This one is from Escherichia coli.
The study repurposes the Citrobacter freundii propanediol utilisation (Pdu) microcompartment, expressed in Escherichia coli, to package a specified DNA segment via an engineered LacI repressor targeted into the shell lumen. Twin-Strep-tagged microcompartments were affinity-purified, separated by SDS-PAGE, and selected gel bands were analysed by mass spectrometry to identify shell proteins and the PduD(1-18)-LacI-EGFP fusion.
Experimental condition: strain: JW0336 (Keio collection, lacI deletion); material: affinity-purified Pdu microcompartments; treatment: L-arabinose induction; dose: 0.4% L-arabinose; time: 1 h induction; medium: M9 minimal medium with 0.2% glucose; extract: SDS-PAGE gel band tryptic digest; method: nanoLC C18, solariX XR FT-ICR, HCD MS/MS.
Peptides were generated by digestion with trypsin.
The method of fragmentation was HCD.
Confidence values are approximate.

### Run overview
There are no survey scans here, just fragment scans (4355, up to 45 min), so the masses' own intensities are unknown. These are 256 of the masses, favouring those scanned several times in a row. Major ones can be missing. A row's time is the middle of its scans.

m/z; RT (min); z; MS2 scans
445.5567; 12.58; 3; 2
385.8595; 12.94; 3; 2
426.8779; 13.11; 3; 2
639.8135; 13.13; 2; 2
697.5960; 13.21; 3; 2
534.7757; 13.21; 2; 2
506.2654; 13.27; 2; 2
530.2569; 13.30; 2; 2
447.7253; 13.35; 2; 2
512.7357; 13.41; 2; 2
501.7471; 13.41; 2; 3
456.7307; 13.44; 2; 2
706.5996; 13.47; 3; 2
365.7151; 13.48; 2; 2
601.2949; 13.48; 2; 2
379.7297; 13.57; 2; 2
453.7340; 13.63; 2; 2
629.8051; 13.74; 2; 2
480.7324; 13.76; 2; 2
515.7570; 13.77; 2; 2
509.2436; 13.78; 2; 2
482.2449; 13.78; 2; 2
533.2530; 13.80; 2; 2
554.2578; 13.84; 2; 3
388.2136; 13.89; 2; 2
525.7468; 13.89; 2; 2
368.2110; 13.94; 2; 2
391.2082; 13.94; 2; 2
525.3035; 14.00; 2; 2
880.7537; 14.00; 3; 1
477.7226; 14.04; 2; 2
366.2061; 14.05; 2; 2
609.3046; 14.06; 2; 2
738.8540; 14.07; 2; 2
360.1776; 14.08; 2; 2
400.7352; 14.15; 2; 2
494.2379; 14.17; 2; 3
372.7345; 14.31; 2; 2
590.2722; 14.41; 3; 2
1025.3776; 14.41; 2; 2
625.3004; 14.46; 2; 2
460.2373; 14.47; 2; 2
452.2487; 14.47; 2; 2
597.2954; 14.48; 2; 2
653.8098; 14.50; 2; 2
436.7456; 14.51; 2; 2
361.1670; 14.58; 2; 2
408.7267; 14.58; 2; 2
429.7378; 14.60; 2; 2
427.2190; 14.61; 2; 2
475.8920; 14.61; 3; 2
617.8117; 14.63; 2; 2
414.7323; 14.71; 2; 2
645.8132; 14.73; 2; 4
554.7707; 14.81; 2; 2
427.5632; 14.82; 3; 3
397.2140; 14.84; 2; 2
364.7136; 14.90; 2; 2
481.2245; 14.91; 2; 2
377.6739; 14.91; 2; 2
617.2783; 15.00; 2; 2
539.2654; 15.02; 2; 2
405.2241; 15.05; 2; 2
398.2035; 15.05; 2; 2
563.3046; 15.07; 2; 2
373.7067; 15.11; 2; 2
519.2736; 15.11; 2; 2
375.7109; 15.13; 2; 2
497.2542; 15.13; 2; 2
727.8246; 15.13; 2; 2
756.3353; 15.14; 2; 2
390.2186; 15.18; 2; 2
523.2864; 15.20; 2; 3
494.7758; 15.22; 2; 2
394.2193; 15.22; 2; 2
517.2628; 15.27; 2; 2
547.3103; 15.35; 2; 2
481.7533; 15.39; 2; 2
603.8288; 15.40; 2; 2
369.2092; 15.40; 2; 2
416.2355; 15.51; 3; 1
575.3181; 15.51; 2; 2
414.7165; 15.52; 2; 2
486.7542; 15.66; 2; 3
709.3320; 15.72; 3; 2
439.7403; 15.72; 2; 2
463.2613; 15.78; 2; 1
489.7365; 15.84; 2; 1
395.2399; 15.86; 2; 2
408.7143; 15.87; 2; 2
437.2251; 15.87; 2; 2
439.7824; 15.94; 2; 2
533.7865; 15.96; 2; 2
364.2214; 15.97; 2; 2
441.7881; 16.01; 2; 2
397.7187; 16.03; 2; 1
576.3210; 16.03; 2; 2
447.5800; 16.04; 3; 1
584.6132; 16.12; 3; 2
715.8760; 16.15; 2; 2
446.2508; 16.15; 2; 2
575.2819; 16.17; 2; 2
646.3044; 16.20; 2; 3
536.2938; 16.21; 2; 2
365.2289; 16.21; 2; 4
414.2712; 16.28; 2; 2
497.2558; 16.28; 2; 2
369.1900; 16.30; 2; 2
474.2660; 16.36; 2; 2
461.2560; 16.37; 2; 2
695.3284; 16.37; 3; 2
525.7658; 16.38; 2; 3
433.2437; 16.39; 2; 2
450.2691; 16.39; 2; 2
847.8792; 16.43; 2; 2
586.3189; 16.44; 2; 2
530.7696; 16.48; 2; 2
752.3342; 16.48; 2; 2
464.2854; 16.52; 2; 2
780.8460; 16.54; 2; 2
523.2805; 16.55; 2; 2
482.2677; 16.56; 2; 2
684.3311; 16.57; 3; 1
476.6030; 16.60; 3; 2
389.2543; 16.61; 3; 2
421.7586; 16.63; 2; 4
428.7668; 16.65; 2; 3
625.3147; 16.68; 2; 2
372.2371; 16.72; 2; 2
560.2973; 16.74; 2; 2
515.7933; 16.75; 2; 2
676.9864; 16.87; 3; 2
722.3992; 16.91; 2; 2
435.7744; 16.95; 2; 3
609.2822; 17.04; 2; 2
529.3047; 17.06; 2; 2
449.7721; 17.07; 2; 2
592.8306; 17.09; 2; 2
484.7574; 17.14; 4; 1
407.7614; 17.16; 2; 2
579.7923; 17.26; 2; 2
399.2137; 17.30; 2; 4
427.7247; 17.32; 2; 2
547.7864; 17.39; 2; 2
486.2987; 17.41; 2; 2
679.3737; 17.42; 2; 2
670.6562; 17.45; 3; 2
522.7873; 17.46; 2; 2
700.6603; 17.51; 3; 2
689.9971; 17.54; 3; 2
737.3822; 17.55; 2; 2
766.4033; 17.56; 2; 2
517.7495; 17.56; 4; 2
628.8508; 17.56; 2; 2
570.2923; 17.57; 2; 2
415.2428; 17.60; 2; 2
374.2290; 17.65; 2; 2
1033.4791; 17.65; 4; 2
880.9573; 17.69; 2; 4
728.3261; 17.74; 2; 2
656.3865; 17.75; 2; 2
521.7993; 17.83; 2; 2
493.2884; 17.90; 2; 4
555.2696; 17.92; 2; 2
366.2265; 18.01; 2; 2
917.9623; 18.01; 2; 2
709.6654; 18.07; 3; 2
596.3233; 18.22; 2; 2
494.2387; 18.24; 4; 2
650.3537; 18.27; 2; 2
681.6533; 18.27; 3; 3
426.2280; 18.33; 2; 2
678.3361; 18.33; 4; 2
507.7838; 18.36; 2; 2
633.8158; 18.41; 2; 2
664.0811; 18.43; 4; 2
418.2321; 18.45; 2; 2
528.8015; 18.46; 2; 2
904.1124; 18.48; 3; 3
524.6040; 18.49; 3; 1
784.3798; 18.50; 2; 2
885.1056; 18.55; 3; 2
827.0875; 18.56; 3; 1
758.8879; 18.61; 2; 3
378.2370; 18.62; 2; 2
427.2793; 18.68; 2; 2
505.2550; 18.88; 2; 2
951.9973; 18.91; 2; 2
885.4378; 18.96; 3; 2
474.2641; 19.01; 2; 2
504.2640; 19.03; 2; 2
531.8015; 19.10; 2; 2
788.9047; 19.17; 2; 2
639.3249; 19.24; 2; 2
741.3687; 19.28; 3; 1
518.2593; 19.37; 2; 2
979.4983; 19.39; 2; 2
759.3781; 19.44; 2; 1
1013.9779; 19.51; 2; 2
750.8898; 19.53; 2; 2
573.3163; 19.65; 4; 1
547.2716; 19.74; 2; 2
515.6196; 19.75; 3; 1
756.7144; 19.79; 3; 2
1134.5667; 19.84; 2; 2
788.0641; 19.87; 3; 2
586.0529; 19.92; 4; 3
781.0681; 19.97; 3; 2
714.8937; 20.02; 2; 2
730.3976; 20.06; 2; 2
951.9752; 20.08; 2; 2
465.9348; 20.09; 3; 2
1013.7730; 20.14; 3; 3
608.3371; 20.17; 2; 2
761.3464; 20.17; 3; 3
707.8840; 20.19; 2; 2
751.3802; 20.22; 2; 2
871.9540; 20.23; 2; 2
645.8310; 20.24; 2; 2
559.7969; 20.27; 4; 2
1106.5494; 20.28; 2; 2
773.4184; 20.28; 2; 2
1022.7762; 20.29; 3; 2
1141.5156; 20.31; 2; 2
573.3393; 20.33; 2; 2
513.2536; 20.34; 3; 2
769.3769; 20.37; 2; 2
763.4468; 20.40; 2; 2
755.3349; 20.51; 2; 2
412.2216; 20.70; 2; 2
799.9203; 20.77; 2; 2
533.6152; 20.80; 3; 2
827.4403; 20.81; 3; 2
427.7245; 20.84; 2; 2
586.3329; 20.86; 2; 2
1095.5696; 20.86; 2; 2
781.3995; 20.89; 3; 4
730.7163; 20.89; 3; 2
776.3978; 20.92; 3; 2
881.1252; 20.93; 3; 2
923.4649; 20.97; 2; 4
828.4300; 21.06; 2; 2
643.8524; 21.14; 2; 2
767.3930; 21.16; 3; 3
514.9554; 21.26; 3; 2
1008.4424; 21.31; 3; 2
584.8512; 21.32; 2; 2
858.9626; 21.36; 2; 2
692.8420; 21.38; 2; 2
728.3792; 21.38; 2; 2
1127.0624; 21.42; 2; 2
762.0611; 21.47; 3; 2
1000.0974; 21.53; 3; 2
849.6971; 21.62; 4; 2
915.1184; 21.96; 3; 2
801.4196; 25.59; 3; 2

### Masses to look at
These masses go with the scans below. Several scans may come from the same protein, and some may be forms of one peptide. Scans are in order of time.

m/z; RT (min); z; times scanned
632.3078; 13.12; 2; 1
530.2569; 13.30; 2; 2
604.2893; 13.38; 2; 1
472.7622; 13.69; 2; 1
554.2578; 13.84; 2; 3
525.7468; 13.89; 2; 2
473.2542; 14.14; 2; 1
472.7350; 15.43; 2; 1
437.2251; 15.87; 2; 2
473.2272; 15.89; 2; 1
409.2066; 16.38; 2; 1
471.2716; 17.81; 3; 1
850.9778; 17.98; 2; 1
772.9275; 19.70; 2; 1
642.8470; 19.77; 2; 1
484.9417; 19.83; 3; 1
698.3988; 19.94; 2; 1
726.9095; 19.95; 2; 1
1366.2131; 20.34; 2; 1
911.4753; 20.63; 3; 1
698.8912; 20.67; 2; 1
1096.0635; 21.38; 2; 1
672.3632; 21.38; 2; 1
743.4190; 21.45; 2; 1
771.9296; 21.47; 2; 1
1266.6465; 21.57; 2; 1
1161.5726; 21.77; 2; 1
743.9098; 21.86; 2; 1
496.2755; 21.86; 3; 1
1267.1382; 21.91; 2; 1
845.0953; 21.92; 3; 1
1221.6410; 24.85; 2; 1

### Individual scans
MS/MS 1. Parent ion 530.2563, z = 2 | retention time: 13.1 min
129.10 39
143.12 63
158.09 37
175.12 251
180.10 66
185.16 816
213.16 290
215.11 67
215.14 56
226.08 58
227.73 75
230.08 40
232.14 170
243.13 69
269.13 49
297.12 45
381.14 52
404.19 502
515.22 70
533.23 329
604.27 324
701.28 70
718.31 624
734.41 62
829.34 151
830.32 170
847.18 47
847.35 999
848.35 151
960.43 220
Call: VLENAEGD(cam)R [more likely than not]
Source protein: Chaperone protein DnaK (dnaK, P0A6Z0), if the peptide is right
Peak assignments: 847.35 y7; 185.16 a2; 718.31 y6; 404.19 y3; 533.23 y4; 604.27 y5; 213.16 b2; 175.12 y1; 830.32 y7-NH3; 829.34 y7-H2O; 515.22 y4-H2O; 701.28 y6-NH3; 243.13 internal LE; 215.14 internal LE-CO; 230.08 internal GD(cam); 158.09 y1-NH3

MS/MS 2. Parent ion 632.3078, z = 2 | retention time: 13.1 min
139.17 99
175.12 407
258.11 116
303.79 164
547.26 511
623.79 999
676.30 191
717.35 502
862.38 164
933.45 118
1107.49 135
Call: RFQDEE(cam)VQR [more likely than not]; or RFQDE(cam)EVQR [less likely]
The doubt is over which residue is modified.
Source protein: Chaperone protein DnaK (dnaK, P0A6Z0), if the peptide is right
Peak assignments (first sequence): 623.79 p-NH3^2; 547.26 b4; 717.35 y5; 175.12 y1; 676.30 b5; 862.38 b6; 1107.49 y8

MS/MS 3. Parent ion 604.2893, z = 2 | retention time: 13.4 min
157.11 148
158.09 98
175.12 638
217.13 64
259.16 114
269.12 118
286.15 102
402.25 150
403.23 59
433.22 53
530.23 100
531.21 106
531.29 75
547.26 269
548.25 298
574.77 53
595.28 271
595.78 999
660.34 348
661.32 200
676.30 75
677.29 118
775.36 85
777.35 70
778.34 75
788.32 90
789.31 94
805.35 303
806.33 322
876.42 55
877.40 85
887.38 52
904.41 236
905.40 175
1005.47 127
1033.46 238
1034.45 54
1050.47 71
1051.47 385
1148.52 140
Call: RFQ(deam)DEEVQR [almost certain]
Source protein: Chaperone protein DnaK (dnaK, P0A6Z0)
Peak assignments: 595.78 p-NH3^2; 175.12 y1; 1051.47 y8; 660.34 y5; 806.33 b6; 548.25 b4; 595.28 p-H2O^2; 1033.46 b8; 905.40 b7; 402.25 y3; 157.11 y1-H2O; 1005.47 a8; 677.29 b5; 286.15 y2-NH3; 530.23 b4-H2O; 158.09 y1-NH3; 789.31 b6-NH3; 788.32 b6-H2O; 775.36 y6; 531.29 y4; 778.34 a6; 1034.45 y8-NH3; 433.22 b3

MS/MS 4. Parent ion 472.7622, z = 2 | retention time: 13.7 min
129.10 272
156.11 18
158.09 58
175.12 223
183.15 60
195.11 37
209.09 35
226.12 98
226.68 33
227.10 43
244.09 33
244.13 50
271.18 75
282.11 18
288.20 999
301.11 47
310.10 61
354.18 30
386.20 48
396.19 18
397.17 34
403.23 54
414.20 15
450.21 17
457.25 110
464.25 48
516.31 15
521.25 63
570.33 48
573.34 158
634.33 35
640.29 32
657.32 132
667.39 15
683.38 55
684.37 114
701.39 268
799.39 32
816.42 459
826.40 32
Call: KDQGIDLR [almost certain]
Source protein: Chaperone protein DnaK (dnaK, P0A6Z0)
Peak assignments: 288.20 y2; 816.42 y7; 701.39 y6; 175.12 y1; 573.34 y5; 657.32 b6; 684.37 y6-NH3; 226.12 b2-H2O; 271.18 y2-NH3; 158.09 y1-NH3; 683.38 y6-H2O; 403.23 y3; 244.13 b2; 464.25 p-NH3^2; 386.20 y3-NH3; 301.11 internal DQG; 227.10 b2-NH3; 244.09 internal DQ; 640.29 b6-NH3; 799.39 y7-NH3; 354.18 b3-H2O; 414.20 internal DQGI; 516.31 y4

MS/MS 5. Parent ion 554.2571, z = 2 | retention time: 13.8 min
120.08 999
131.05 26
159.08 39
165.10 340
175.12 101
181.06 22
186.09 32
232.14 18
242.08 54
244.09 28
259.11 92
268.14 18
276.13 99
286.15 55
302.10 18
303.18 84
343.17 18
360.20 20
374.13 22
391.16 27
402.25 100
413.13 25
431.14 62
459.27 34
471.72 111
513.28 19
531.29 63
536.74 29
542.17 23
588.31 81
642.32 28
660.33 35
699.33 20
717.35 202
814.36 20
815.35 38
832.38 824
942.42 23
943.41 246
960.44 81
Relative to scan 3, the neutral mass is about 100.06 Da lighter. Recurring here: scan 3's y1, y3 and y4.
Call: FQDE(cam)EVQR [about even]; or FQDEE(cam)VQR [less likely]
The doubt is over which residue is modified.
Source protein: Chaperone protein DnaK (dnaK, P0A6Z0), if the peptide is right
Peak assignments (first sequence): 120.08 F immonium; 832.38 y6; 943.41 y7-NH3; 717.35 y5; 471.72 y7-H2O^2; 175.12 y1; 402.25 y3; 276.13 b2; 259.11 b2-NH3; 303.18 y2; 960.44 y7; 531.29 y4; 431.14 internal DE(cam)E; 286.15 y2-NH3; 815.35 y6-NH3; 244.09 internal QD; 391.16 b3; 413.13 internal DE(cam)E-H2O; 374.13 b3-NH3; 513.28 y4-H2O; 302.10 internal DE(cam)

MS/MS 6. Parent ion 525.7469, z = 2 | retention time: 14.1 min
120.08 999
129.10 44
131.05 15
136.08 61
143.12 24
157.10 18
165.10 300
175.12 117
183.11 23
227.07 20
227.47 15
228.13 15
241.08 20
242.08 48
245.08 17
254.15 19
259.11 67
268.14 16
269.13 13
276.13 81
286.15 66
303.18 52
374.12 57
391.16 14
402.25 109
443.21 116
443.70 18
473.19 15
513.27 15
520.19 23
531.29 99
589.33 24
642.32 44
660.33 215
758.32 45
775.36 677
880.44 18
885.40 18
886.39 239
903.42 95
Against scan 3, the neutral mass is about 157.08 Da lighter. Shared peaks include scan 3's y1, y3, y4, y5 and y6. Shifted by that mass: scan 3's b3 to 276.13 (b2 here), b4 to 391.16 (b3 here).
Call: FQDEEVQR [almost certain]
Source protein: Chaperone protein DnaK (dnaK, P0A6Z0)
Peak assignments: 120.08 F immonium; 775.36 y6; 886.39 y7-NH3; 660.33 y5; 175.12 y1; 443.21 y7-H2O^2; 402.25 y3; 531.29 y4; 903.42 y7; 276.13 b2; 259.11 b2-NH3; 286.15 y2-NH3; 303.18 y2; 758.32 y6-NH3; 642.32 y5-H2O; 227.07 internal DE-H2O; 443.70 y7-NH3^2; 245.08 internal DE; 228.13 internal VQ; 513.27 y4-H2O; 473.19 internal DEEV; 391.16 b3

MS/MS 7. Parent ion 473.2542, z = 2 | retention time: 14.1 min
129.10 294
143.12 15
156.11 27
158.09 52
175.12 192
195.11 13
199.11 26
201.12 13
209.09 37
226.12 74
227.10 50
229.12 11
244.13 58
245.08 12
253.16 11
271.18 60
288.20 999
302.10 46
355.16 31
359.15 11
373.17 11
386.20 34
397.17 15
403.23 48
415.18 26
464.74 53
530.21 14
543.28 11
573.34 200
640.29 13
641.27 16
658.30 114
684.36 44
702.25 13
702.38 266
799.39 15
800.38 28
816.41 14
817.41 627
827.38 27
Compared with scan 4, this peptide measures about 0.98 Da heavier. Recurring here: scan 4's b2, y1, y2, y3 and y5. Shifted by that mass: that scan's b6 to 658.30, y6 to 702.38, y7 to 817.41.
Call: KDQ(deam)GIDLR [almost certain]
Source protein: Chaperone protein DnaK (dnaK, P0A6Z0)
Peak assignments: 288.20 y2; 817.41 y7; 702.38 y6; 573.34 y5; 175.12 y1; 658.30 b6; 226.12 b2-H2O; 271.18 y2-NH3; 244.13 b2; 464.74 p-NH3^2; 158.09 y1-NH3; 227.10 b2-NH3; 403.23 y3; 302.10 internal DQ(deam)G; 684.36 y6-H2O; 386.20 b7^2; 355.16 b3-H2O; 800.38 y7-NH3; 415.18 internal DQ(deam)GI; 641.27 b6-NH3; 799.39 y7-H2O; 640.29 b6-H2O; 201.12 internal ID-CO; 245.08 internal DQ(deam); 373.17 b3; 229.12 internal ID; 543.28 b5

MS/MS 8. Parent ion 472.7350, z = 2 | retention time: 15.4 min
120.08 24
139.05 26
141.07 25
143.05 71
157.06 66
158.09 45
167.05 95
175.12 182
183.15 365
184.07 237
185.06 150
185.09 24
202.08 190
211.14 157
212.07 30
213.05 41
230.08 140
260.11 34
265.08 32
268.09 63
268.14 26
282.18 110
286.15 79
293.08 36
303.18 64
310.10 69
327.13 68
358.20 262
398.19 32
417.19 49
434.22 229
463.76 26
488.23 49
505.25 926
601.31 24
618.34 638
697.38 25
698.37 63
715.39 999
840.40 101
Call: NDPLAMQR [almost certain]
Source protein: Chaperone protein DnaK (dnaK, P0A6Z0)
Peak assignments: 715.39 y6; 505.25 y4; 618.34 y5; 183.15 internal PL-CO; 358.20 y6^2; 434.22 y3; 202.08 a2; 175.12 y1; 211.14 internal PL; 230.08 b2; 282.18 internal PLA; 286.15 y2-NH3; 310.10 b3-NH3; 327.13 b3; 303.18 y2; 698.37 y6-NH3; 488.23 y4-NH3; 417.19 y3-NH3; 158.09 y1-NH3; 213.05 b2-NH3; 260.11 internal MQ; 212.07 b2-H2O; 601.31 y5-NH3

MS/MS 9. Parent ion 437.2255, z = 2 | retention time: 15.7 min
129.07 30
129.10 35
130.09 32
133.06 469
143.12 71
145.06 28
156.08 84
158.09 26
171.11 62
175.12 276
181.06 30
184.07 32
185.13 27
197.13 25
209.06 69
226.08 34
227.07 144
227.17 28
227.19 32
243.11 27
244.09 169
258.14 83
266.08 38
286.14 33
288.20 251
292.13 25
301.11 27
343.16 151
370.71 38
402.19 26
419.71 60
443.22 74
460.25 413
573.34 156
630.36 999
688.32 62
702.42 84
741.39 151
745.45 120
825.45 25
Against scan 7, the neutral mass is about 72.06 Da lighter. Recurring here: that scan's y1 and y2. Moved by the same mass: scan 7's b3 to 301.11.
Call: DQGID(cam)LR [highly likely]
Source protein: Chaperone protein DnaK (dnaK, P0A6Z0)
Peak assignments: 630.36 y5; 460.25 y3; 175.12 y1; 288.20 y2; 244.09 b2; 573.34 y4; 741.39 y6-NH3; 343.16 internal GID(cam); 227.07 b2-NH3; 258.14 internal ID(cam)-CO; 443.22 y3-NH3; 143.12 internal GI-CO; 171.11 internal GI; 370.71 y6-H2O^2; 226.08 b2-H2O; 286.14 internal ID(cam); 301.11 b3; 158.09 y1-NH3

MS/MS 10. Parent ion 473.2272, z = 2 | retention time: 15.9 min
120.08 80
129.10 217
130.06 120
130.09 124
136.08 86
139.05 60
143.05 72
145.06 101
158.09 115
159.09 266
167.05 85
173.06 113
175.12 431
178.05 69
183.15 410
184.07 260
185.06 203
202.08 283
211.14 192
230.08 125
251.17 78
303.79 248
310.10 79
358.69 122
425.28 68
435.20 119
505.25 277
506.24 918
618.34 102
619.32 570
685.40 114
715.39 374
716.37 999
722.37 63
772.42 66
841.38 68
Against scan 8, this peptide measures about 0.98 Da heavier. Recurring here: scan 8's b2 and y1. Moved by the same mass, divided by the ion's charge: that scan's y3 to 435.20, y4 to 506.24, y5 to 619.32, y6 to 716.37, y6^2 to 358.69.
Call: NDPLAMQ(deam)R [almost certain]
Source protein: Chaperone protein DnaK (dnaK, P0A6Z0)
Peak assignments: 716.37 y6; 506.24 y4; 619.32 y5; 175.12 y1; 183.15 internal PL-CO; 202.08 a2; 211.14 internal PL; 230.08 b2; 358.69 y6^2; 435.20 y3; 158.09 y1-NH3; 310.10 b3-NH3

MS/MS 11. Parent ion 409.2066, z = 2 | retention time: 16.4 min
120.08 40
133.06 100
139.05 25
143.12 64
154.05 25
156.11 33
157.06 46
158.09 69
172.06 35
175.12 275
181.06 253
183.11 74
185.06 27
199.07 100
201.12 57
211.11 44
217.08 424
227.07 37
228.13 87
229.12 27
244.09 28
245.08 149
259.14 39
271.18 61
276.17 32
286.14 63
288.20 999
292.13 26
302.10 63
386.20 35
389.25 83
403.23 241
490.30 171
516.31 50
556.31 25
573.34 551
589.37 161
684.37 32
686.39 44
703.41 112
Against scan 9, this peptide measures about 56.04 Da lighter. Shared peaks include scan 9's y1 and y2. Shifted by that mass: that scan's b3 to 245.08 (b2 here).
Call: DQ(deam)GIDLR [almost certain]
Source protein: Chaperone protein DnaK (dnaK, P0A6Z0)
Peak assignments: 288.20 y2; 573.34 y5; 217.08 a2; 175.12 y1; 403.23 y3; 245.08 b2; 158.09 y1-NH3; 302.10 b3; 286.14 internal GID; 271.18 y2-NH3; 201.12 internal ID-CO; 516.31 y4; 227.07 b2-H2O; 386.20 y3-NH3; 684.37 y6-H2O; 229.12 internal ID; 556.31 y5-NH3

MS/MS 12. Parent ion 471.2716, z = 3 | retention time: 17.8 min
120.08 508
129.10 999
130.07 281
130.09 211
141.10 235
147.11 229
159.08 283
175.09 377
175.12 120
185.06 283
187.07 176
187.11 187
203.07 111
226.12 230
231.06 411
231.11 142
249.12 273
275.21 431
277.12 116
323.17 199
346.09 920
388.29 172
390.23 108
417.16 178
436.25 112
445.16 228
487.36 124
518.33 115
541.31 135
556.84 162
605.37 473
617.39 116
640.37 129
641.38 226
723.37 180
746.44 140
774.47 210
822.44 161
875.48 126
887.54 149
Call: MAPPQISAEVLKK [almost certain]
Source protein: Chaperone protein DnaK (dnaK, P0A6Z0)
Peak assignments: 129.10 y1-H2O; 605.37 y11^2; 275.21 y2; 175.09 a2; 147.11 y1; 130.09 y1-NH3; 774.47 y7; 323.17 internal PPQ; 388.29 y3; 556.84 y10^2; 887.54 y8; 487.36 y4; 436.25 internal PPQI
Looks chimeric with: DDDVVDAEFEEVKDKK [z=4] - 231.06 b2; 346.09 b3; 390.23 y3; 445.16 b4; 518.33 y4; 617.39 y5; 746.44 y6; 875.48 y7

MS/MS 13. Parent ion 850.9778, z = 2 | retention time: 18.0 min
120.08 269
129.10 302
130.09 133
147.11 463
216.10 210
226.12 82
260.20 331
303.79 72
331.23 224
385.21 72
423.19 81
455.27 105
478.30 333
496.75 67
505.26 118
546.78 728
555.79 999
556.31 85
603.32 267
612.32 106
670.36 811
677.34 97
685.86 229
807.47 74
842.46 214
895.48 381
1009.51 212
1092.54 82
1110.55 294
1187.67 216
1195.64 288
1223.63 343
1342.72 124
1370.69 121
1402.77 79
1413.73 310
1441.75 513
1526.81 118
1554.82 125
Call: RQAVTNPQNTLFAIK [almost certain]
Source protein: Chaperone protein DnaK (dnaK, P0A6Z0)
Peak assignments: 555.79 b10^2; 670.36 b6; 546.78 b10-H2O^2; 1441.75 b13; 147.11 y1; 895.48 b8; 1223.63 b11; 478.30 y4; 260.20 y2; 129.10 y1-H2O; 1110.55 b10; 1195.64 a11; 120.08 F immonium; 603.32 b11-H2O^2; 685.86 b12^2; 331.23 y3; 842.46 p-NH3^2; 1009.51 b9; 216.10 internal TN; 130.09 y1-NH3; 1554.82 b14; 1342.72 a12; 1370.69 b12; 505.26 b9^2; 1526.81 y14-H2O; 612.32 b11^2; 455.27 b4; 677.34 b12-NH3^2; 556.31 b5; 1092.54 b10-H2O; 226.12 internal PQ; 496.75 b9-NH3^2

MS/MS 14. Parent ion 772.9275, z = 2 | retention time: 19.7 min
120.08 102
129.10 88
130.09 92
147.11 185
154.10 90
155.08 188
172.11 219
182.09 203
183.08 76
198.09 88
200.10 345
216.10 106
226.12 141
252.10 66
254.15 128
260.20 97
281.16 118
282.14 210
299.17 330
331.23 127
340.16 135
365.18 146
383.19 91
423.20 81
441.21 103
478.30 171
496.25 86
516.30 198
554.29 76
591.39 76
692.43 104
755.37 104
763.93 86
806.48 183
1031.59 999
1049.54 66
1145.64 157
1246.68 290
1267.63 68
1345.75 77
Against scan 13, this peptide measures about 156.10 Da lighter. Shared peaks include that scan's y1, y2, y3 and y4. Moved by the same mass: scan 13's b4 to 299.17 (b3 here).
Call: QAVTNPQNTLFAIK [almost certain]
Source protein: Chaperone protein DnaK (dnaK, P0A6Z0)
Peak assignments: 1031.59 y9; 200.10 b2; 299.17 b3; 1246.68 y11; 172.11 a2; 282.14 b3-NH3; 182.09 b2-H2O; 516.30 y9^2; 147.11 y1; 806.48 y7; 478.30 y4; 1145.64 y10; 226.12 internal PQ; 340.16 internal NPQ; 331.23 y3; 281.16 b3-H2O; 216.10 internal TN; 692.43 y6; 441.21 internal TNPQ; 120.08 F immonium; 260.20 y2; 130.09 y1-NH3; 383.19 b4-NH3; 129.10 y1-H2O; 198.09 internal TN-H2O; 496.25 b5-H2O; 763.93 p-H2O^2; 1345.75 y12; 554.29 internal PQNTL; 183.08 b2-NH3; 591.39 y5; 1267.63 b12-H2O; 1049.54 b10-H2O

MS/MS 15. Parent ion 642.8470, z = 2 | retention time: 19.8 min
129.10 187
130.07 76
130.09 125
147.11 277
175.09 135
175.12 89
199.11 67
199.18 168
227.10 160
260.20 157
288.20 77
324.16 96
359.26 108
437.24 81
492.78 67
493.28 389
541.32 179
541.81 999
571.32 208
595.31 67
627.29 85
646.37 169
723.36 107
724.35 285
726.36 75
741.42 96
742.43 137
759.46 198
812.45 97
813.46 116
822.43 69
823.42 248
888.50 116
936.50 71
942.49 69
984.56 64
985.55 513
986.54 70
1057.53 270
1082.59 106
Against scan 12, the neutral mass is about 127.11 Da lighter. Shared peaks include that scan's y1. Shifted by that mass, divided by the ion's charge: that scan's y10^2 to 493.28 (y9^2 here), y11^2 to 541.81 (y10^2 here).
Call: MAPPQ(deam)ISAEVLK [almost certain]
Source protein: Chaperone protein DnaK (dnaK, P0A6Z0)
Peak assignments: 541.81 y10^2; 985.55 y9; 493.28 y9^2; 147.11 y1; 759.46 y7; 129.10 y1-H2O; 646.37 y6; 227.10 internal PQ(deam); 260.20 y2; 742.43 y7-NH3; 175.09 a2; 130.09 y1-NH3; 888.50 y8; 359.26 y3; 324.16 internal PPQ(deam); 627.29 internal PQ(deam)ISAE; 437.24 internal PPQ(deam)I; 199.11 internal PQ(deam)-CO; 595.31 internal PPQ(deam)ISA

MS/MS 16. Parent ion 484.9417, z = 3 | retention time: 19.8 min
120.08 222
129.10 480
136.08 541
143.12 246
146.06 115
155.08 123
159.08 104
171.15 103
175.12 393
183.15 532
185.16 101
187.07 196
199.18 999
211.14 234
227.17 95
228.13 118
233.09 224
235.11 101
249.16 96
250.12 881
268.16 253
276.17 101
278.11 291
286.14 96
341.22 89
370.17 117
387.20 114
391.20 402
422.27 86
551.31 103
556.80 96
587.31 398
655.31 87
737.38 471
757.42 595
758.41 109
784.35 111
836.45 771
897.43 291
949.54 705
Call: LINYLVE(cam)EFKK [more likely than not]; or LINYLVEE(cam)FKK [less likely]
The doubt is over which residue is modified.
Source protein: Chaperone protein DnaK (dnaK, P0A6Z0), if the peptide is right
Peak assignments (first sequence): 199.18 a2; 836.45 y6; 949.54 y7; 136.08 Y immonium; 129.10 y1-H2O; 737.38 y5; 391.20 internal INY; 120.08 F immonium; 551.31 y4; 556.80 y8^2; 227.17 b2; 341.22 b3; 422.27 y3

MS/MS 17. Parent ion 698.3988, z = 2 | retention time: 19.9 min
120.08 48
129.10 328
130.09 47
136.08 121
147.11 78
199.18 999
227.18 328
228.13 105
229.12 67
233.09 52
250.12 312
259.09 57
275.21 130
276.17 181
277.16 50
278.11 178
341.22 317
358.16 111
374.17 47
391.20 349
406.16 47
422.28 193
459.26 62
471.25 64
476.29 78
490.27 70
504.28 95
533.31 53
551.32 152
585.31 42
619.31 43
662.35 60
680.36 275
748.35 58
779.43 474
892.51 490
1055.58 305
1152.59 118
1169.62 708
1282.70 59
Call: LINYLVEEFKK [almost certain]
Source protein: Chaperone protein DnaK (dnaK, P0A6Z0)
Peak assignments: 199.18 a2; 1169.62 y9; 892.51 y7; 779.43 y6; 391.20 internal INY; 129.10 y1-H2O; 227.18 b2; 341.22 b3; 250.12 internal NY-CO; 1055.58 y8; 680.36 y5; 422.28 y3; 276.17 internal FK; 278.11 internal NY; 551.32 y4; 275.21 y2; 136.08 Y immonium; 1152.59 y9-NH3; 358.16 internal VEE; 228.13 internal IN; 504.28 b4; 147.11 y1; 476.29 a4; 490.27 internal NYLV; 229.12 internal VE; 471.25 internal LVEE; 662.35 y5-H2O; 1282.70 y10; 259.09 internal EE; 533.31 y4-H2O; 277.16 internal YL; 120.08 F immonium; 130.09 y1-NH3; 406.16 internal EEF; 585.31 y9^2

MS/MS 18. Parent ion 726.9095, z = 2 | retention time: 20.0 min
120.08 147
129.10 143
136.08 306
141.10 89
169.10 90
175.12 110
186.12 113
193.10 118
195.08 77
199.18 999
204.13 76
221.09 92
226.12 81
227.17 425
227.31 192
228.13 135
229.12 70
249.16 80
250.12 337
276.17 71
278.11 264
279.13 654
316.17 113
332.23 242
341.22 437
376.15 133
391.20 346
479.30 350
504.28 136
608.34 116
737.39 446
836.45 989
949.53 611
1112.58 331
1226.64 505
Against scan 17, this peptide measures about 57.02 Da heavier. Recurring here: scan 17's b2, b3 and b4. Moved by the same mass: that scan's y2 to 332.23, y3 to 479.30, y4 to 608.34, y5 to 737.39, y6 to 836.45.
Call: LINYLVEEFK(cam)K [about even]; or LINYLVEEFKK(cam) [less likely]
The doubt is over which residue is modified.
Source protein: Chaperone protein DnaK (dnaK, P0A6Z0), if the peptide is right
Peak assignments (first sequence): 199.18 a2; 836.45 y6; 949.53 y7; 1226.64 y9; 737.39 y5; 341.22 b3; 227.17 b2; 479.30 y3; 391.20 internal INY; 250.12 internal NY-CO; 1112.58 y8; 136.08 Y immonium; 278.11 internal NY; 332.23 y2; 120.08 F immonium; 129.10 y1-H2O; 504.28 b4; 228.13 internal IN; 608.34 y4; 229.12 internal VE

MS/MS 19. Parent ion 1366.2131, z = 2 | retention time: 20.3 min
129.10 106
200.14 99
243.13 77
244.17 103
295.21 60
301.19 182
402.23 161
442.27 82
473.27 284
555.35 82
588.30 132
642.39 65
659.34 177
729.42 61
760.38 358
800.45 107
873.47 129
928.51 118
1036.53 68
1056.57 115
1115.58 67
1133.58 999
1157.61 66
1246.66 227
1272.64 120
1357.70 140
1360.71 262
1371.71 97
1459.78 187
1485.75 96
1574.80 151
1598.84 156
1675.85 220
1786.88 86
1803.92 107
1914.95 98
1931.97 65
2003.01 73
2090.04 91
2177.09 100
Call: AKIELSSAQQTDVNLPYITADATGPK [almost certain]
Source protein: Chaperone protein DnaK (dnaK, P0A6Z0)
Peak assignments: 1133.58 y11; 760.38 y8; 473.27 y5; 1360.71 y13; 1246.66 y12; 1675.85 y16; 1459.78 y14; 301.19 y3; 659.34 y7; 402.23 y4; 1598.84 b15; 1574.80 y15; 1357.70 p-NH3^2; 588.30 y6; 873.47 y9; 1272.64 b12; 928.51 b9; 1056.57 b10; 1803.92 y17; 800.45 b8; 129.10 y1-H2O; 244.17 y2; 2177.09 y21; 200.14 b2; 1914.95 y18-NH3; 1371.71 b13; 1485.75 b14; 2090.04 y20; 1786.88 y17-NH3; 555.35 b5; 442.27 b4; 243.13 internal IE; 2003.01 y19; 1036.53 y10; 1115.58 y11-H2O; 1157.61 b11; 1931.97 y18; 642.39 b6; 729.42 b7; 295.21 b3-H2O

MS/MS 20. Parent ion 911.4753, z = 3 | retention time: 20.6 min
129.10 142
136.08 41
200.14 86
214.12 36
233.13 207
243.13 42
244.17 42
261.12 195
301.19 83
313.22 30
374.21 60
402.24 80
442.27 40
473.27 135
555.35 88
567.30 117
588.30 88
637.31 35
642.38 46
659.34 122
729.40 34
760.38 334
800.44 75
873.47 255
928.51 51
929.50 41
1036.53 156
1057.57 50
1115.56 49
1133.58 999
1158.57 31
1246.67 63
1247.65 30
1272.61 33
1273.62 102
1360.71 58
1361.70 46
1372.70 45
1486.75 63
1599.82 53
Against scan 19, the neutral mass is about 0.99 Da heavier. Recurring here: that scan's y6, y7, y8, y9, y10, y11, y12 and y13. Shifted by that mass: that scan's b10 to 1057.57, b12 to 1273.62, b13 to 1372.70, b14 to 1486.75, b15 to 1599.82.
Call: AKIELSSAQQ(deam)TDVNLPYITADATGPK [more likely than not]; or AKIELSSAQ(deam)QTDVNLPYITADATGPK [less likely]
The doubt is over which residue is modified.
Source protein: Chaperone protein DnaK (dnaK, P0A6Z0)
Peak assignments (first sequence): 1133.58 y11; 760.38 y8; 873.47 y9; 233.13 internal PY-CO; 261.12 internal PY; 1036.53 y10; 129.10 y1-H2O; 473.27 y5; 659.34 y7; 567.30 y11^2; 1273.62 b12; 588.30 y6; 555.35 b5; 200.14 b2; 301.19 y3; 402.24 y4; 1246.67 y12; 1486.75 b14; 374.21 internal LPY; 1360.71 y13; 1599.82 b15; 928.51 b9; 1057.57 b10; 1115.56 y11-H2O; 642.38 b6; 1372.70 b13; 244.17 y2; 243.13 internal IE; 136.08 Y immonium; 442.27 b4; 214.12 internal VN; 637.31 b12^2; 313.22 b3

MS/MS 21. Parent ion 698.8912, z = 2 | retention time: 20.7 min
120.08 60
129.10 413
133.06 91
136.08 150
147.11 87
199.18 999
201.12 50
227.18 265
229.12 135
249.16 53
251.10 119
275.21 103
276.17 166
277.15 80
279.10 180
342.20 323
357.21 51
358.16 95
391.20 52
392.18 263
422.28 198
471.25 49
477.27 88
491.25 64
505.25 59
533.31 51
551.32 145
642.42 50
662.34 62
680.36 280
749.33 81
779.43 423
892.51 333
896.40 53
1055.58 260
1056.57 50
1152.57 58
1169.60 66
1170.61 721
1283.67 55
Relative to scan 17, the neutral mass is about 0.98 Da heavier. The peaks in common include that scan's y1, y2, y3, y4, y5, y6, y7 and y8. Shifted by that mass: scan 17's b3 to 342.20, y9 to 1170.61.
Call: LIN(deam)YLVEEFKK [almost certain]
Source protein: Chaperone protein DnaK (dnaK, P0A6Z0)
Peak assignments: 199.18 a2; 1170.61 y9; 779.43 y6; 129.10 y1-H2O; 892.51 y7; 342.20 b3; 680.36 y5; 227.18 b2; 392.18 internal IN(deam)Y; 1055.58 y8; 422.28 y3; 279.10 internal N(deam)Y; 276.17 internal FK; 136.08 Y immonium; 551.32 y4; 229.12 internal IN(deam); 251.10 internal N(deam)Y-CO; 275.21 y2; 358.16 internal VEE; 147.11 y1; 277.15 internal YL; 491.25 internal N(deam)YLV; 120.08 F immonium; 249.16 internal YL-CO; 533.31 y4-H2O; 201.12 internal IN(deam)-CO; 471.25 internal LVEE

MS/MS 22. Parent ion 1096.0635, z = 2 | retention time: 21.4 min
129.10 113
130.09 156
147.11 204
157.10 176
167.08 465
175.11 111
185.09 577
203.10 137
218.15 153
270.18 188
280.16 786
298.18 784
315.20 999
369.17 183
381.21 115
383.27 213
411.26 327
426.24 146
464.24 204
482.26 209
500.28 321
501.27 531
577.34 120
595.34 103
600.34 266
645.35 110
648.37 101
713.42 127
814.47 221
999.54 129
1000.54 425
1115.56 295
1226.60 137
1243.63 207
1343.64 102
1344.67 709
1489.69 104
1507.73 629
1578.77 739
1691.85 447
Call: TTPSIIAYTQDGETLVGQ(deam)PAK [highly likely]
Source protein: Chaperone protein DnaK (dnaK, P0A6Z0)
Peak assignments: 315.20 y3; 298.18 y3-NH3; 1578.77 y15; 1344.67 y13; 1507.73 y14; 185.09 b2-H2O; 501.27 y5; 1691.85 y16; 1000.54 y10; 411.26 internal PSII; 500.28 b5; 1115.56 y11; 600.34 y6; 814.47 y8; 482.26 b5-H2O; 1243.63 y12; 147.11 y1; 270.18 internal LVG; 369.17 b4-H2O; 157.10 internal VG; 130.09 y1-NH3; 218.15 y2; 426.24 y4-H2O; 1226.60 y12-NH3; 203.10 b2; 713.42 y7; 129.10 y1-H2O; 175.11 a2; 1489.69 y14-H2O; 595.34 b6-H2O

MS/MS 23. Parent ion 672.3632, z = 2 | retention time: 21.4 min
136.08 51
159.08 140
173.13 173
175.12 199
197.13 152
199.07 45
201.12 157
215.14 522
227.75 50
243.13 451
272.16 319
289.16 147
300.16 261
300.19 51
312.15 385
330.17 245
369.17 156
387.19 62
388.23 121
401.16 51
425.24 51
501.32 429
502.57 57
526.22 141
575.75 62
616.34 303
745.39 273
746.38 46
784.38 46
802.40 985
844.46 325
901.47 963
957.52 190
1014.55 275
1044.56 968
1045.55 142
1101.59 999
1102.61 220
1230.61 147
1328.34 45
Call: LESLVE(cam)DLVNR [more likely than not]
Source protein: Chaperone protein DnaK (dnaK, P0A6Z0), if the peptide is right
Peak assignments: 1101.59 y9; 802.40 y6; 901.47 y7; 215.14 a2; 243.13 b2; 501.32 y4; 312.15 b3-H2O; 616.34 y5; 1014.55 y8; 300.16 y5-NH3^2; 330.17 b3; 175.12 y1; 173.13 internal SL-CO; 201.12 internal SL; 289.16 y2; 388.23 y3; 300.19 internal SLV; 401.16 internal VE(cam)D; 425.24 b4-H2O

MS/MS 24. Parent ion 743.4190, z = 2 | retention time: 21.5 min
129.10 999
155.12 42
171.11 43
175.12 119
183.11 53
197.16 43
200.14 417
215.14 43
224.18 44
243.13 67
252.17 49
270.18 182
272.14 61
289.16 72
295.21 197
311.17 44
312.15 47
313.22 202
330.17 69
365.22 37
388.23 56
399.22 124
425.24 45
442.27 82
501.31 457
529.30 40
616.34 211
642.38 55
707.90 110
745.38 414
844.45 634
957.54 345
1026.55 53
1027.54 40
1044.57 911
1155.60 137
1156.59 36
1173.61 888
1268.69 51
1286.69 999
Call: AKLESLVEDLVNR [almost certain]
Source protein: Chaperone protein DnaK (dnaK, P0A6Z0)
Peak assignments: 1286.69 y11; 1044.57 y9; 1173.61 y10; 844.45 y7; 501.31 y4; 200.14 b2; 745.38 y6; 957.54 y8; 616.34 y5; 313.22 b3; 295.21 b3-H2O; 1155.60 y10-H2O; 175.12 y1; 707.90 y12^2; 442.27 b4; 289.16 y2; 330.17 internal LES; 243.13 internal LE; 272.14 y2-NH3; 388.23 y3; 642.38 b6; 183.11 b2-NH3; 1026.55 y9-H2O; 1268.69 y11-H2O; 312.15 internal LES-H2O; 425.24 b4-NH3; 215.14 internal LE-CO; 1027.54 y9-NH3; 529.30 b5; 1156.59 y10-NH3

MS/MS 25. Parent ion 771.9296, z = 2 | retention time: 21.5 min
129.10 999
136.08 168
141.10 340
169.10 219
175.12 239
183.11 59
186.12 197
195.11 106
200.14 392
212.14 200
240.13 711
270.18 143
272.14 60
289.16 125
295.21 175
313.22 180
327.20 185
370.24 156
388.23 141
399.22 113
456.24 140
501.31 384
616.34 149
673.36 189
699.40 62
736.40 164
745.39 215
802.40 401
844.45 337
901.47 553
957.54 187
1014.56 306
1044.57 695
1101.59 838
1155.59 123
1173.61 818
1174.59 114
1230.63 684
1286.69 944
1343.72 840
Call: AKLESLVED(cam)LVNR [about even]; or AKLE(cam)SLVEDLVNR [less likely]; or AKLESLVE(cam)DLVNR [less likely]
The doubt is over which residue is modified.
Source protein: Chaperone protein DnaK (dnaK, P0A6Z0), if the peptide is right
Peak assignments (first sequence): 1343.72 y11; 1101.59 y9; 1230.63 y10; 901.47 y7; 802.40 y6; 200.14 b2; 501.31 y4; 1014.56 y8; 175.12 y1; 673.36 y5; 327.20 internal LVN; 313.22 b3; 295.21 b3-H2O; 736.40 y12^2; 388.23 y3; 289.16 y2; 272.14 y2-NH3; 183.11 b2-NH3

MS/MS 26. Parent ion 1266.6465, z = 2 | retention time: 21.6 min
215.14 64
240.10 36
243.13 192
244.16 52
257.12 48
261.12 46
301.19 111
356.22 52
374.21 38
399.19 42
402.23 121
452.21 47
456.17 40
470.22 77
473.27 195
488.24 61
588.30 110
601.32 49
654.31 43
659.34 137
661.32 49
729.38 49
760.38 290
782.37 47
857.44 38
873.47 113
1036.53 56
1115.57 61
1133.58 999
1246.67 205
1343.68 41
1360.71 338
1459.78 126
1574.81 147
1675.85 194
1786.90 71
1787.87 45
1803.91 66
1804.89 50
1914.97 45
Compared with scan 19, the neutral mass is about 199.13 Da lighter. Recurring here: that scan's y10, y11, y12, y13, y14, y15, y16 and y17. Shifted by that mass: scan 19's b4 to 243.13 (b2 here), b5 to 356.22 (b3 here), b8 to 601.32 (b6 here), b9 to 729.38 (b7 here), b10 to 857.44 (b8 here).
Call: IELSSAQQTDVNLPYITADATGPK [almost certain]
Source protein: Chaperone protein DnaK (dnaK, P0A6Z0)
Peak assignments: 1133.58 y11; 1360.71 y13; 760.38 y8; 1246.67 y12; 473.27 y5; 1675.85 y16; 243.13 b2; 1574.81 y15; 659.34 y7; 1459.78 y14; 402.23 y4; 873.47 y9; 301.19 y3; 588.30 y6; 1786.90 y17-NH3; 1803.91 y17; 215.14 a2; 1115.57 y11-H2O; 1036.53 y10; 356.22 b3; 244.16 y2; 601.32 b6; 661.32 internal PYITAD; 729.38 b7; 257.12 internal QQ; 261.12 internal PY; 1343.68 y13-NH3; 857.44 b8

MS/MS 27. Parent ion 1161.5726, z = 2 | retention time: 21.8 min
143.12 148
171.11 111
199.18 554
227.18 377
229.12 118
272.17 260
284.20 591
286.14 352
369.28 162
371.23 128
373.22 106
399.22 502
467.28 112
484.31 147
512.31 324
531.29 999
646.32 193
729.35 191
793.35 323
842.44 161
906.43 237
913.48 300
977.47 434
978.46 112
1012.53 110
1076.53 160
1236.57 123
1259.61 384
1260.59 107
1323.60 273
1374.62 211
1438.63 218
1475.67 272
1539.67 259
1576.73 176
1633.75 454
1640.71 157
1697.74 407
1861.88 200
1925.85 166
Call: IIGIDLGTTN(deam)SC(cam)VAIM(ox)DGTTPR [almost certain]
Source protein: Chaperone protein DnaK (dnaK, P0A6Z0)
Peak assignments: 531.29 y5; 284.20 b3; 199.18 a2; 399.22 internal IGID; 1633.75 y16-CH4SO; 977.47 y9; 1697.74 y16; 1259.61 y12-CH4SO; 227.18 b2; 286.14 internal GID; 512.31 b5; 793.35 y7; 913.48 y9-CH4SO; 1323.60 y12; 1475.67 y14-CH4SO; 272.17 y2; 1539.67 y14; 906.43 y8; 1438.63 y13; 1374.62 y13-CH4SO; 646.32 y6; 729.35 y7-CH4SO; 1925.85 y18; 1076.53 y10; 1640.71 y15; 143.12 internal IG-CO; 484.31 a5; 1236.57 y11; 229.12 internal ID; 171.11 internal IG; 373.22 y3

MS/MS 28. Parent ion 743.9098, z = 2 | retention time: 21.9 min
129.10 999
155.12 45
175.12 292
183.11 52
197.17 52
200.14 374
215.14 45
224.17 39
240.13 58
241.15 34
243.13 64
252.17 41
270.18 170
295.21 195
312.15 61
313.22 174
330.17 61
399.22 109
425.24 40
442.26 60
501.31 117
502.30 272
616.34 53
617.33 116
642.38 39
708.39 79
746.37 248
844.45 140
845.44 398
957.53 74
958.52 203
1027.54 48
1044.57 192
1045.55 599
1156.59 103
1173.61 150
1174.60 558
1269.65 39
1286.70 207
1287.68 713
Relative to scan 24, the neutral mass is about 0.98 Da heavier. Recurring here: that scan's b2, b3, b4, b6 and y1. Moved by the same mass: scan 24's y4 to 502.30, y5 to 617.33, y6 to 746.37, y7 to 845.44, y8 to 958.52.
Call: AKLESLVEDLVN(deam)R [highly likely]
Source protein: Chaperone protein DnaK (dnaK, P0A6Z0)
Peak assignments: 1287.68 y11; 1045.55 y9; 1174.60 y10; 845.44 y7; 200.14 b2; 175.12 y1; 502.30 y4; 746.37 y6; 958.52 y8; 295.21 b3-H2O; 313.22 b3; 617.33 y5; 1156.59 y10-H2O; 708.39 y12^2; 243.13 internal LE; 330.17 internal LES; 312.15 internal LES-H2O; 442.26 b4; 183.11 b2-NH3; 1027.54 y9-H2O; 215.14 internal LE-CO; 425.24 b4-NH3; 642.38 b6

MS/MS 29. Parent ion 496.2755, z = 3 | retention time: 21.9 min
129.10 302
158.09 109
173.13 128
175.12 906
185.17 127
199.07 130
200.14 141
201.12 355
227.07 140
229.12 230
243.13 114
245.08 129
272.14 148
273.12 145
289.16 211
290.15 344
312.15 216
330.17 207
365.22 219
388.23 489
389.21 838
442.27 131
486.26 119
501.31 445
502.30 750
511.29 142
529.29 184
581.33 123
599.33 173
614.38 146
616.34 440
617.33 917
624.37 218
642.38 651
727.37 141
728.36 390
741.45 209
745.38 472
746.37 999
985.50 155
Same neutral mass as scan 28, at another charge and at about the same time. Recurring here: that scan's b2, b4, b6, y1, y4, y5 and y6.
Call: AKLESLVEDLVN(deam)R [highly likely]
Source protein: Chaperone protein DnaK (dnaK, P0A6Z0)
Peak assignments: 746.37 y6; 617.33 y5; 175.12 y1; 389.21 y3; 502.30 y4; 642.38 b6; 728.36 y6-H2O; 201.12 internal SL; 290.15 y2; 229.12 internal VE; 624.37 b6-H2O; 312.15 internal LES-H2O; 741.45 b7; 330.17 internal LES; 529.29 b5; 272.14 y2-H2O; 614.38 a6; 273.12 y2-NH3; 511.29 b5-H2O; 200.14 b2; 227.07 internal ED-H2O; 442.27 b4; 245.08 internal ED; 173.13 internal SL-CO; 243.13 internal LE; 158.09 y1-NH3

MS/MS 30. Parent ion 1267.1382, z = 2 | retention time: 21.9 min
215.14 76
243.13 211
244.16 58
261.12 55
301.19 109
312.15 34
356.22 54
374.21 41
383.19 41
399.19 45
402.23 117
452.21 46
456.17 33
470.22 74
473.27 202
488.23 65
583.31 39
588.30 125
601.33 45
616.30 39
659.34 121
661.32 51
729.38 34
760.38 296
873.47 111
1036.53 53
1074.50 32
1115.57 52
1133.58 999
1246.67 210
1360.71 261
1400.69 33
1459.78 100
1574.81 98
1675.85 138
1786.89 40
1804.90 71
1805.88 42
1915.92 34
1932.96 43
Compared with scan 26, the neutral mass is about 0.98 Da heavier. Shared peaks include that scan's y9, y10, y11, y12, y13, y14, y15 and y16. Moved by the same mass: scan 26's y17 to 1804.90.
Call: IELSSAQQ(deam)TDVNLPYITADATGPK [almost certain]
Source protein: Chaperone protein DnaK (dnaK, P0A6Z0)
Peak assignments: 1133.58 y11; 760.38 y8; 1360.71 y13; 243.13 b2; 1246.67 y12; 473.27 y5; 1675.85 y16; 588.30 y6; 659.34 y7; 402.23 y4; 873.47 y9; 301.19 y3; 1459.78 y14; 1574.81 y15; 215.14 a2; 1804.90 y17; 244.16 y2; 261.12 internal PY; 356.22 b3; 1036.53 y10; 1115.57 y11-H2O; 661.32 internal PYITAD; 1932.96 y18; 1786.89 y17-H2O; 583.31 b6-H2O; 1915.92 y18-NH3; 729.38 b7; 1400.69 b13; 1074.50 b10

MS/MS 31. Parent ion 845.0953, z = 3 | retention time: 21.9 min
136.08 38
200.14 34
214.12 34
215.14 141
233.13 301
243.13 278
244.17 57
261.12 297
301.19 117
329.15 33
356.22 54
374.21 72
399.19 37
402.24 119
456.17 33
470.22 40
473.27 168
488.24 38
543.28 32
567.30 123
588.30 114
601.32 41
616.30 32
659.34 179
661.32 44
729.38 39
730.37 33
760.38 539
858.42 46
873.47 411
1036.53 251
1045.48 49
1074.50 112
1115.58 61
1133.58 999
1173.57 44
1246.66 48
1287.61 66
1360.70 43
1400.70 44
Same neutral mass as scan 30, in a different charge state and at about the same time. The peaks in common include that scan's y6, y7, y8, y9, y10, y11, y12 and y13.
Call: IELSSAQQ(deam)TDVNLPYITADATGPK [about even]; or IELSSAQ(deam)QTDVNLPYITADATGPK [about even]
The doubt is over which residue is modified.
Source protein: Chaperone protein DnaK (dnaK, P0A6Z0)
Peak assignments (first sequence): 1133.58 y11; 760.38 y8; 873.47 y9; 233.13 internal PY-CO; 261.12 internal PY; 243.13 b2; 1036.53 y10; 659.34 y7; 473.27 y5; 215.14 a2; 567.30 y11^2; 402.24 y4; 301.19 y3; 588.30 y6; 1074.50 b10; 374.21 internal LPY; 1287.61 b12; 1115.58 y11-H2O; 244.17 y2; 356.22 b3; 1246.66 y12; 858.42 b8; 1173.57 b11; 661.32 internal PYITAD; 1400.70 b13; 1360.70 y13; 601.32 b6; 729.38 b7; 136.08 Y immonium; 214.12 internal VN; 329.15 internal AQQ(deam)

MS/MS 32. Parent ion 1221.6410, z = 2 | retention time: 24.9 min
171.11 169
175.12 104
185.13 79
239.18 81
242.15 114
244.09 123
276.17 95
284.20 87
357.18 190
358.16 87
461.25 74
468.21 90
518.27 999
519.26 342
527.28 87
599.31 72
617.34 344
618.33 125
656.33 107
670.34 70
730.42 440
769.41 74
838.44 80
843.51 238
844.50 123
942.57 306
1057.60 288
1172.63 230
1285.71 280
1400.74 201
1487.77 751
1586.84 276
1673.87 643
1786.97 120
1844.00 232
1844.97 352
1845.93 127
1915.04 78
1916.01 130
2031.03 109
Call: none found

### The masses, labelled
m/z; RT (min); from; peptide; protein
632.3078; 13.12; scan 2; RFQDEE(cam)VQR (uncertain); dnaK, if the peptide is right
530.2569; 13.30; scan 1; VLENAEGD(cam)R (uncertain); dnaK, if the peptide is right
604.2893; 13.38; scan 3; RFQ(deam)DEEVQR; dnaK
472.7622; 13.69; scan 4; KDQGIDLR; dnaK
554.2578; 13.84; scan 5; FQDE(cam)EVQR (uncertain); dnaK, if the peptide is right
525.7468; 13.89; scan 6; FQDEEVQR; dnaK
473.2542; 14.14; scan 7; KDQ(deam)GIDLR; dnaK
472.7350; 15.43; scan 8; NDPLAMQR; dnaK
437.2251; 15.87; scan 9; DQGID(cam)LR; dnaK
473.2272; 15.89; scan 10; NDPLAMQ(deam)R; dnaK
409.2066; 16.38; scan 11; DQ(deam)GIDLR; dnaK
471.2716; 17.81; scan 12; MAPPQISAEVLKK; dnaK
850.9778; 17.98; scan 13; RQAVTNPQNTLFAIK; dnaK
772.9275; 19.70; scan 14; QAVTNPQNTLFAIK; dnaK
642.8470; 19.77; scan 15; MAPPQ(deam)ISAEVLK; dnaK
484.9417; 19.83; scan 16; LINYLVE(cam)EFKK (uncertain); dnaK, if the peptide is right
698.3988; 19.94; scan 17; LINYLVEEFKK; dnaK
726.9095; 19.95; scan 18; LINYLVEEFK(cam)K (uncertain); dnaK, if the peptide is right
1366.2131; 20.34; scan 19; AKIELSSAQQTDVNLPYITADATGPK; dnaK
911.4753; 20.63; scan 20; AKIELSSAQQ(deam)TDVNLPYITADATGPK (site uncertain); dnaK
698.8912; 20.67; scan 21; LIN(deam)YLVEEFKK; dnaK
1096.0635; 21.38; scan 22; TTPSIIAYTQDGETLVGQ(deam)PAK; dnaK
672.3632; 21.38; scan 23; LESLVE(cam)DLVNR (uncertain); dnaK, if the peptide is right
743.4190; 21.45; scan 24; AKLESLVEDLVNR; dnaK
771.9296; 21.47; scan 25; AKLESLVED(cam)LVNR (only a guess); dnaK, if the peptide is right
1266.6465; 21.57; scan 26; IELSSAQQTDVNLPYITADATGPK; dnaK
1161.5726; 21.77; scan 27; IIGIDLGTTN(deam)SC(cam)VAIM(ox)DGTTPR; dnaK
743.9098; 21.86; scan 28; AKLESLVEDLVN(deam)R; dnaK
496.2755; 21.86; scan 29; AKLESLVEDLVN(deam)R; dnaK
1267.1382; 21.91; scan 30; IELSSAQQ(deam)TDVNLPYITADATGPK; dnaK
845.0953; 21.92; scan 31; IELSSAQQ(deam)TDVNLPYITADATGPK (site uncertain); dnaK
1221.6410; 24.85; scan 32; unassigned; -

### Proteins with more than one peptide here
- Scans 3, 4, 6, 7, 8, 9, 10, 11, 12, 13, 14, 15, 17, 19, 20, 21, 22, 24, 26, 27, 28, 29, 30 and 31: 15 peptides of Chaperone protein DnaK (dnaK, P0A6Z0). These scans cover residues 4-25, 35-70, 76-84, 110-122, 236-261, 269-294 and 303-315 of its 638 residues. Scans 1, 2, 5, 16, 18, 23 and 25 may belong here too.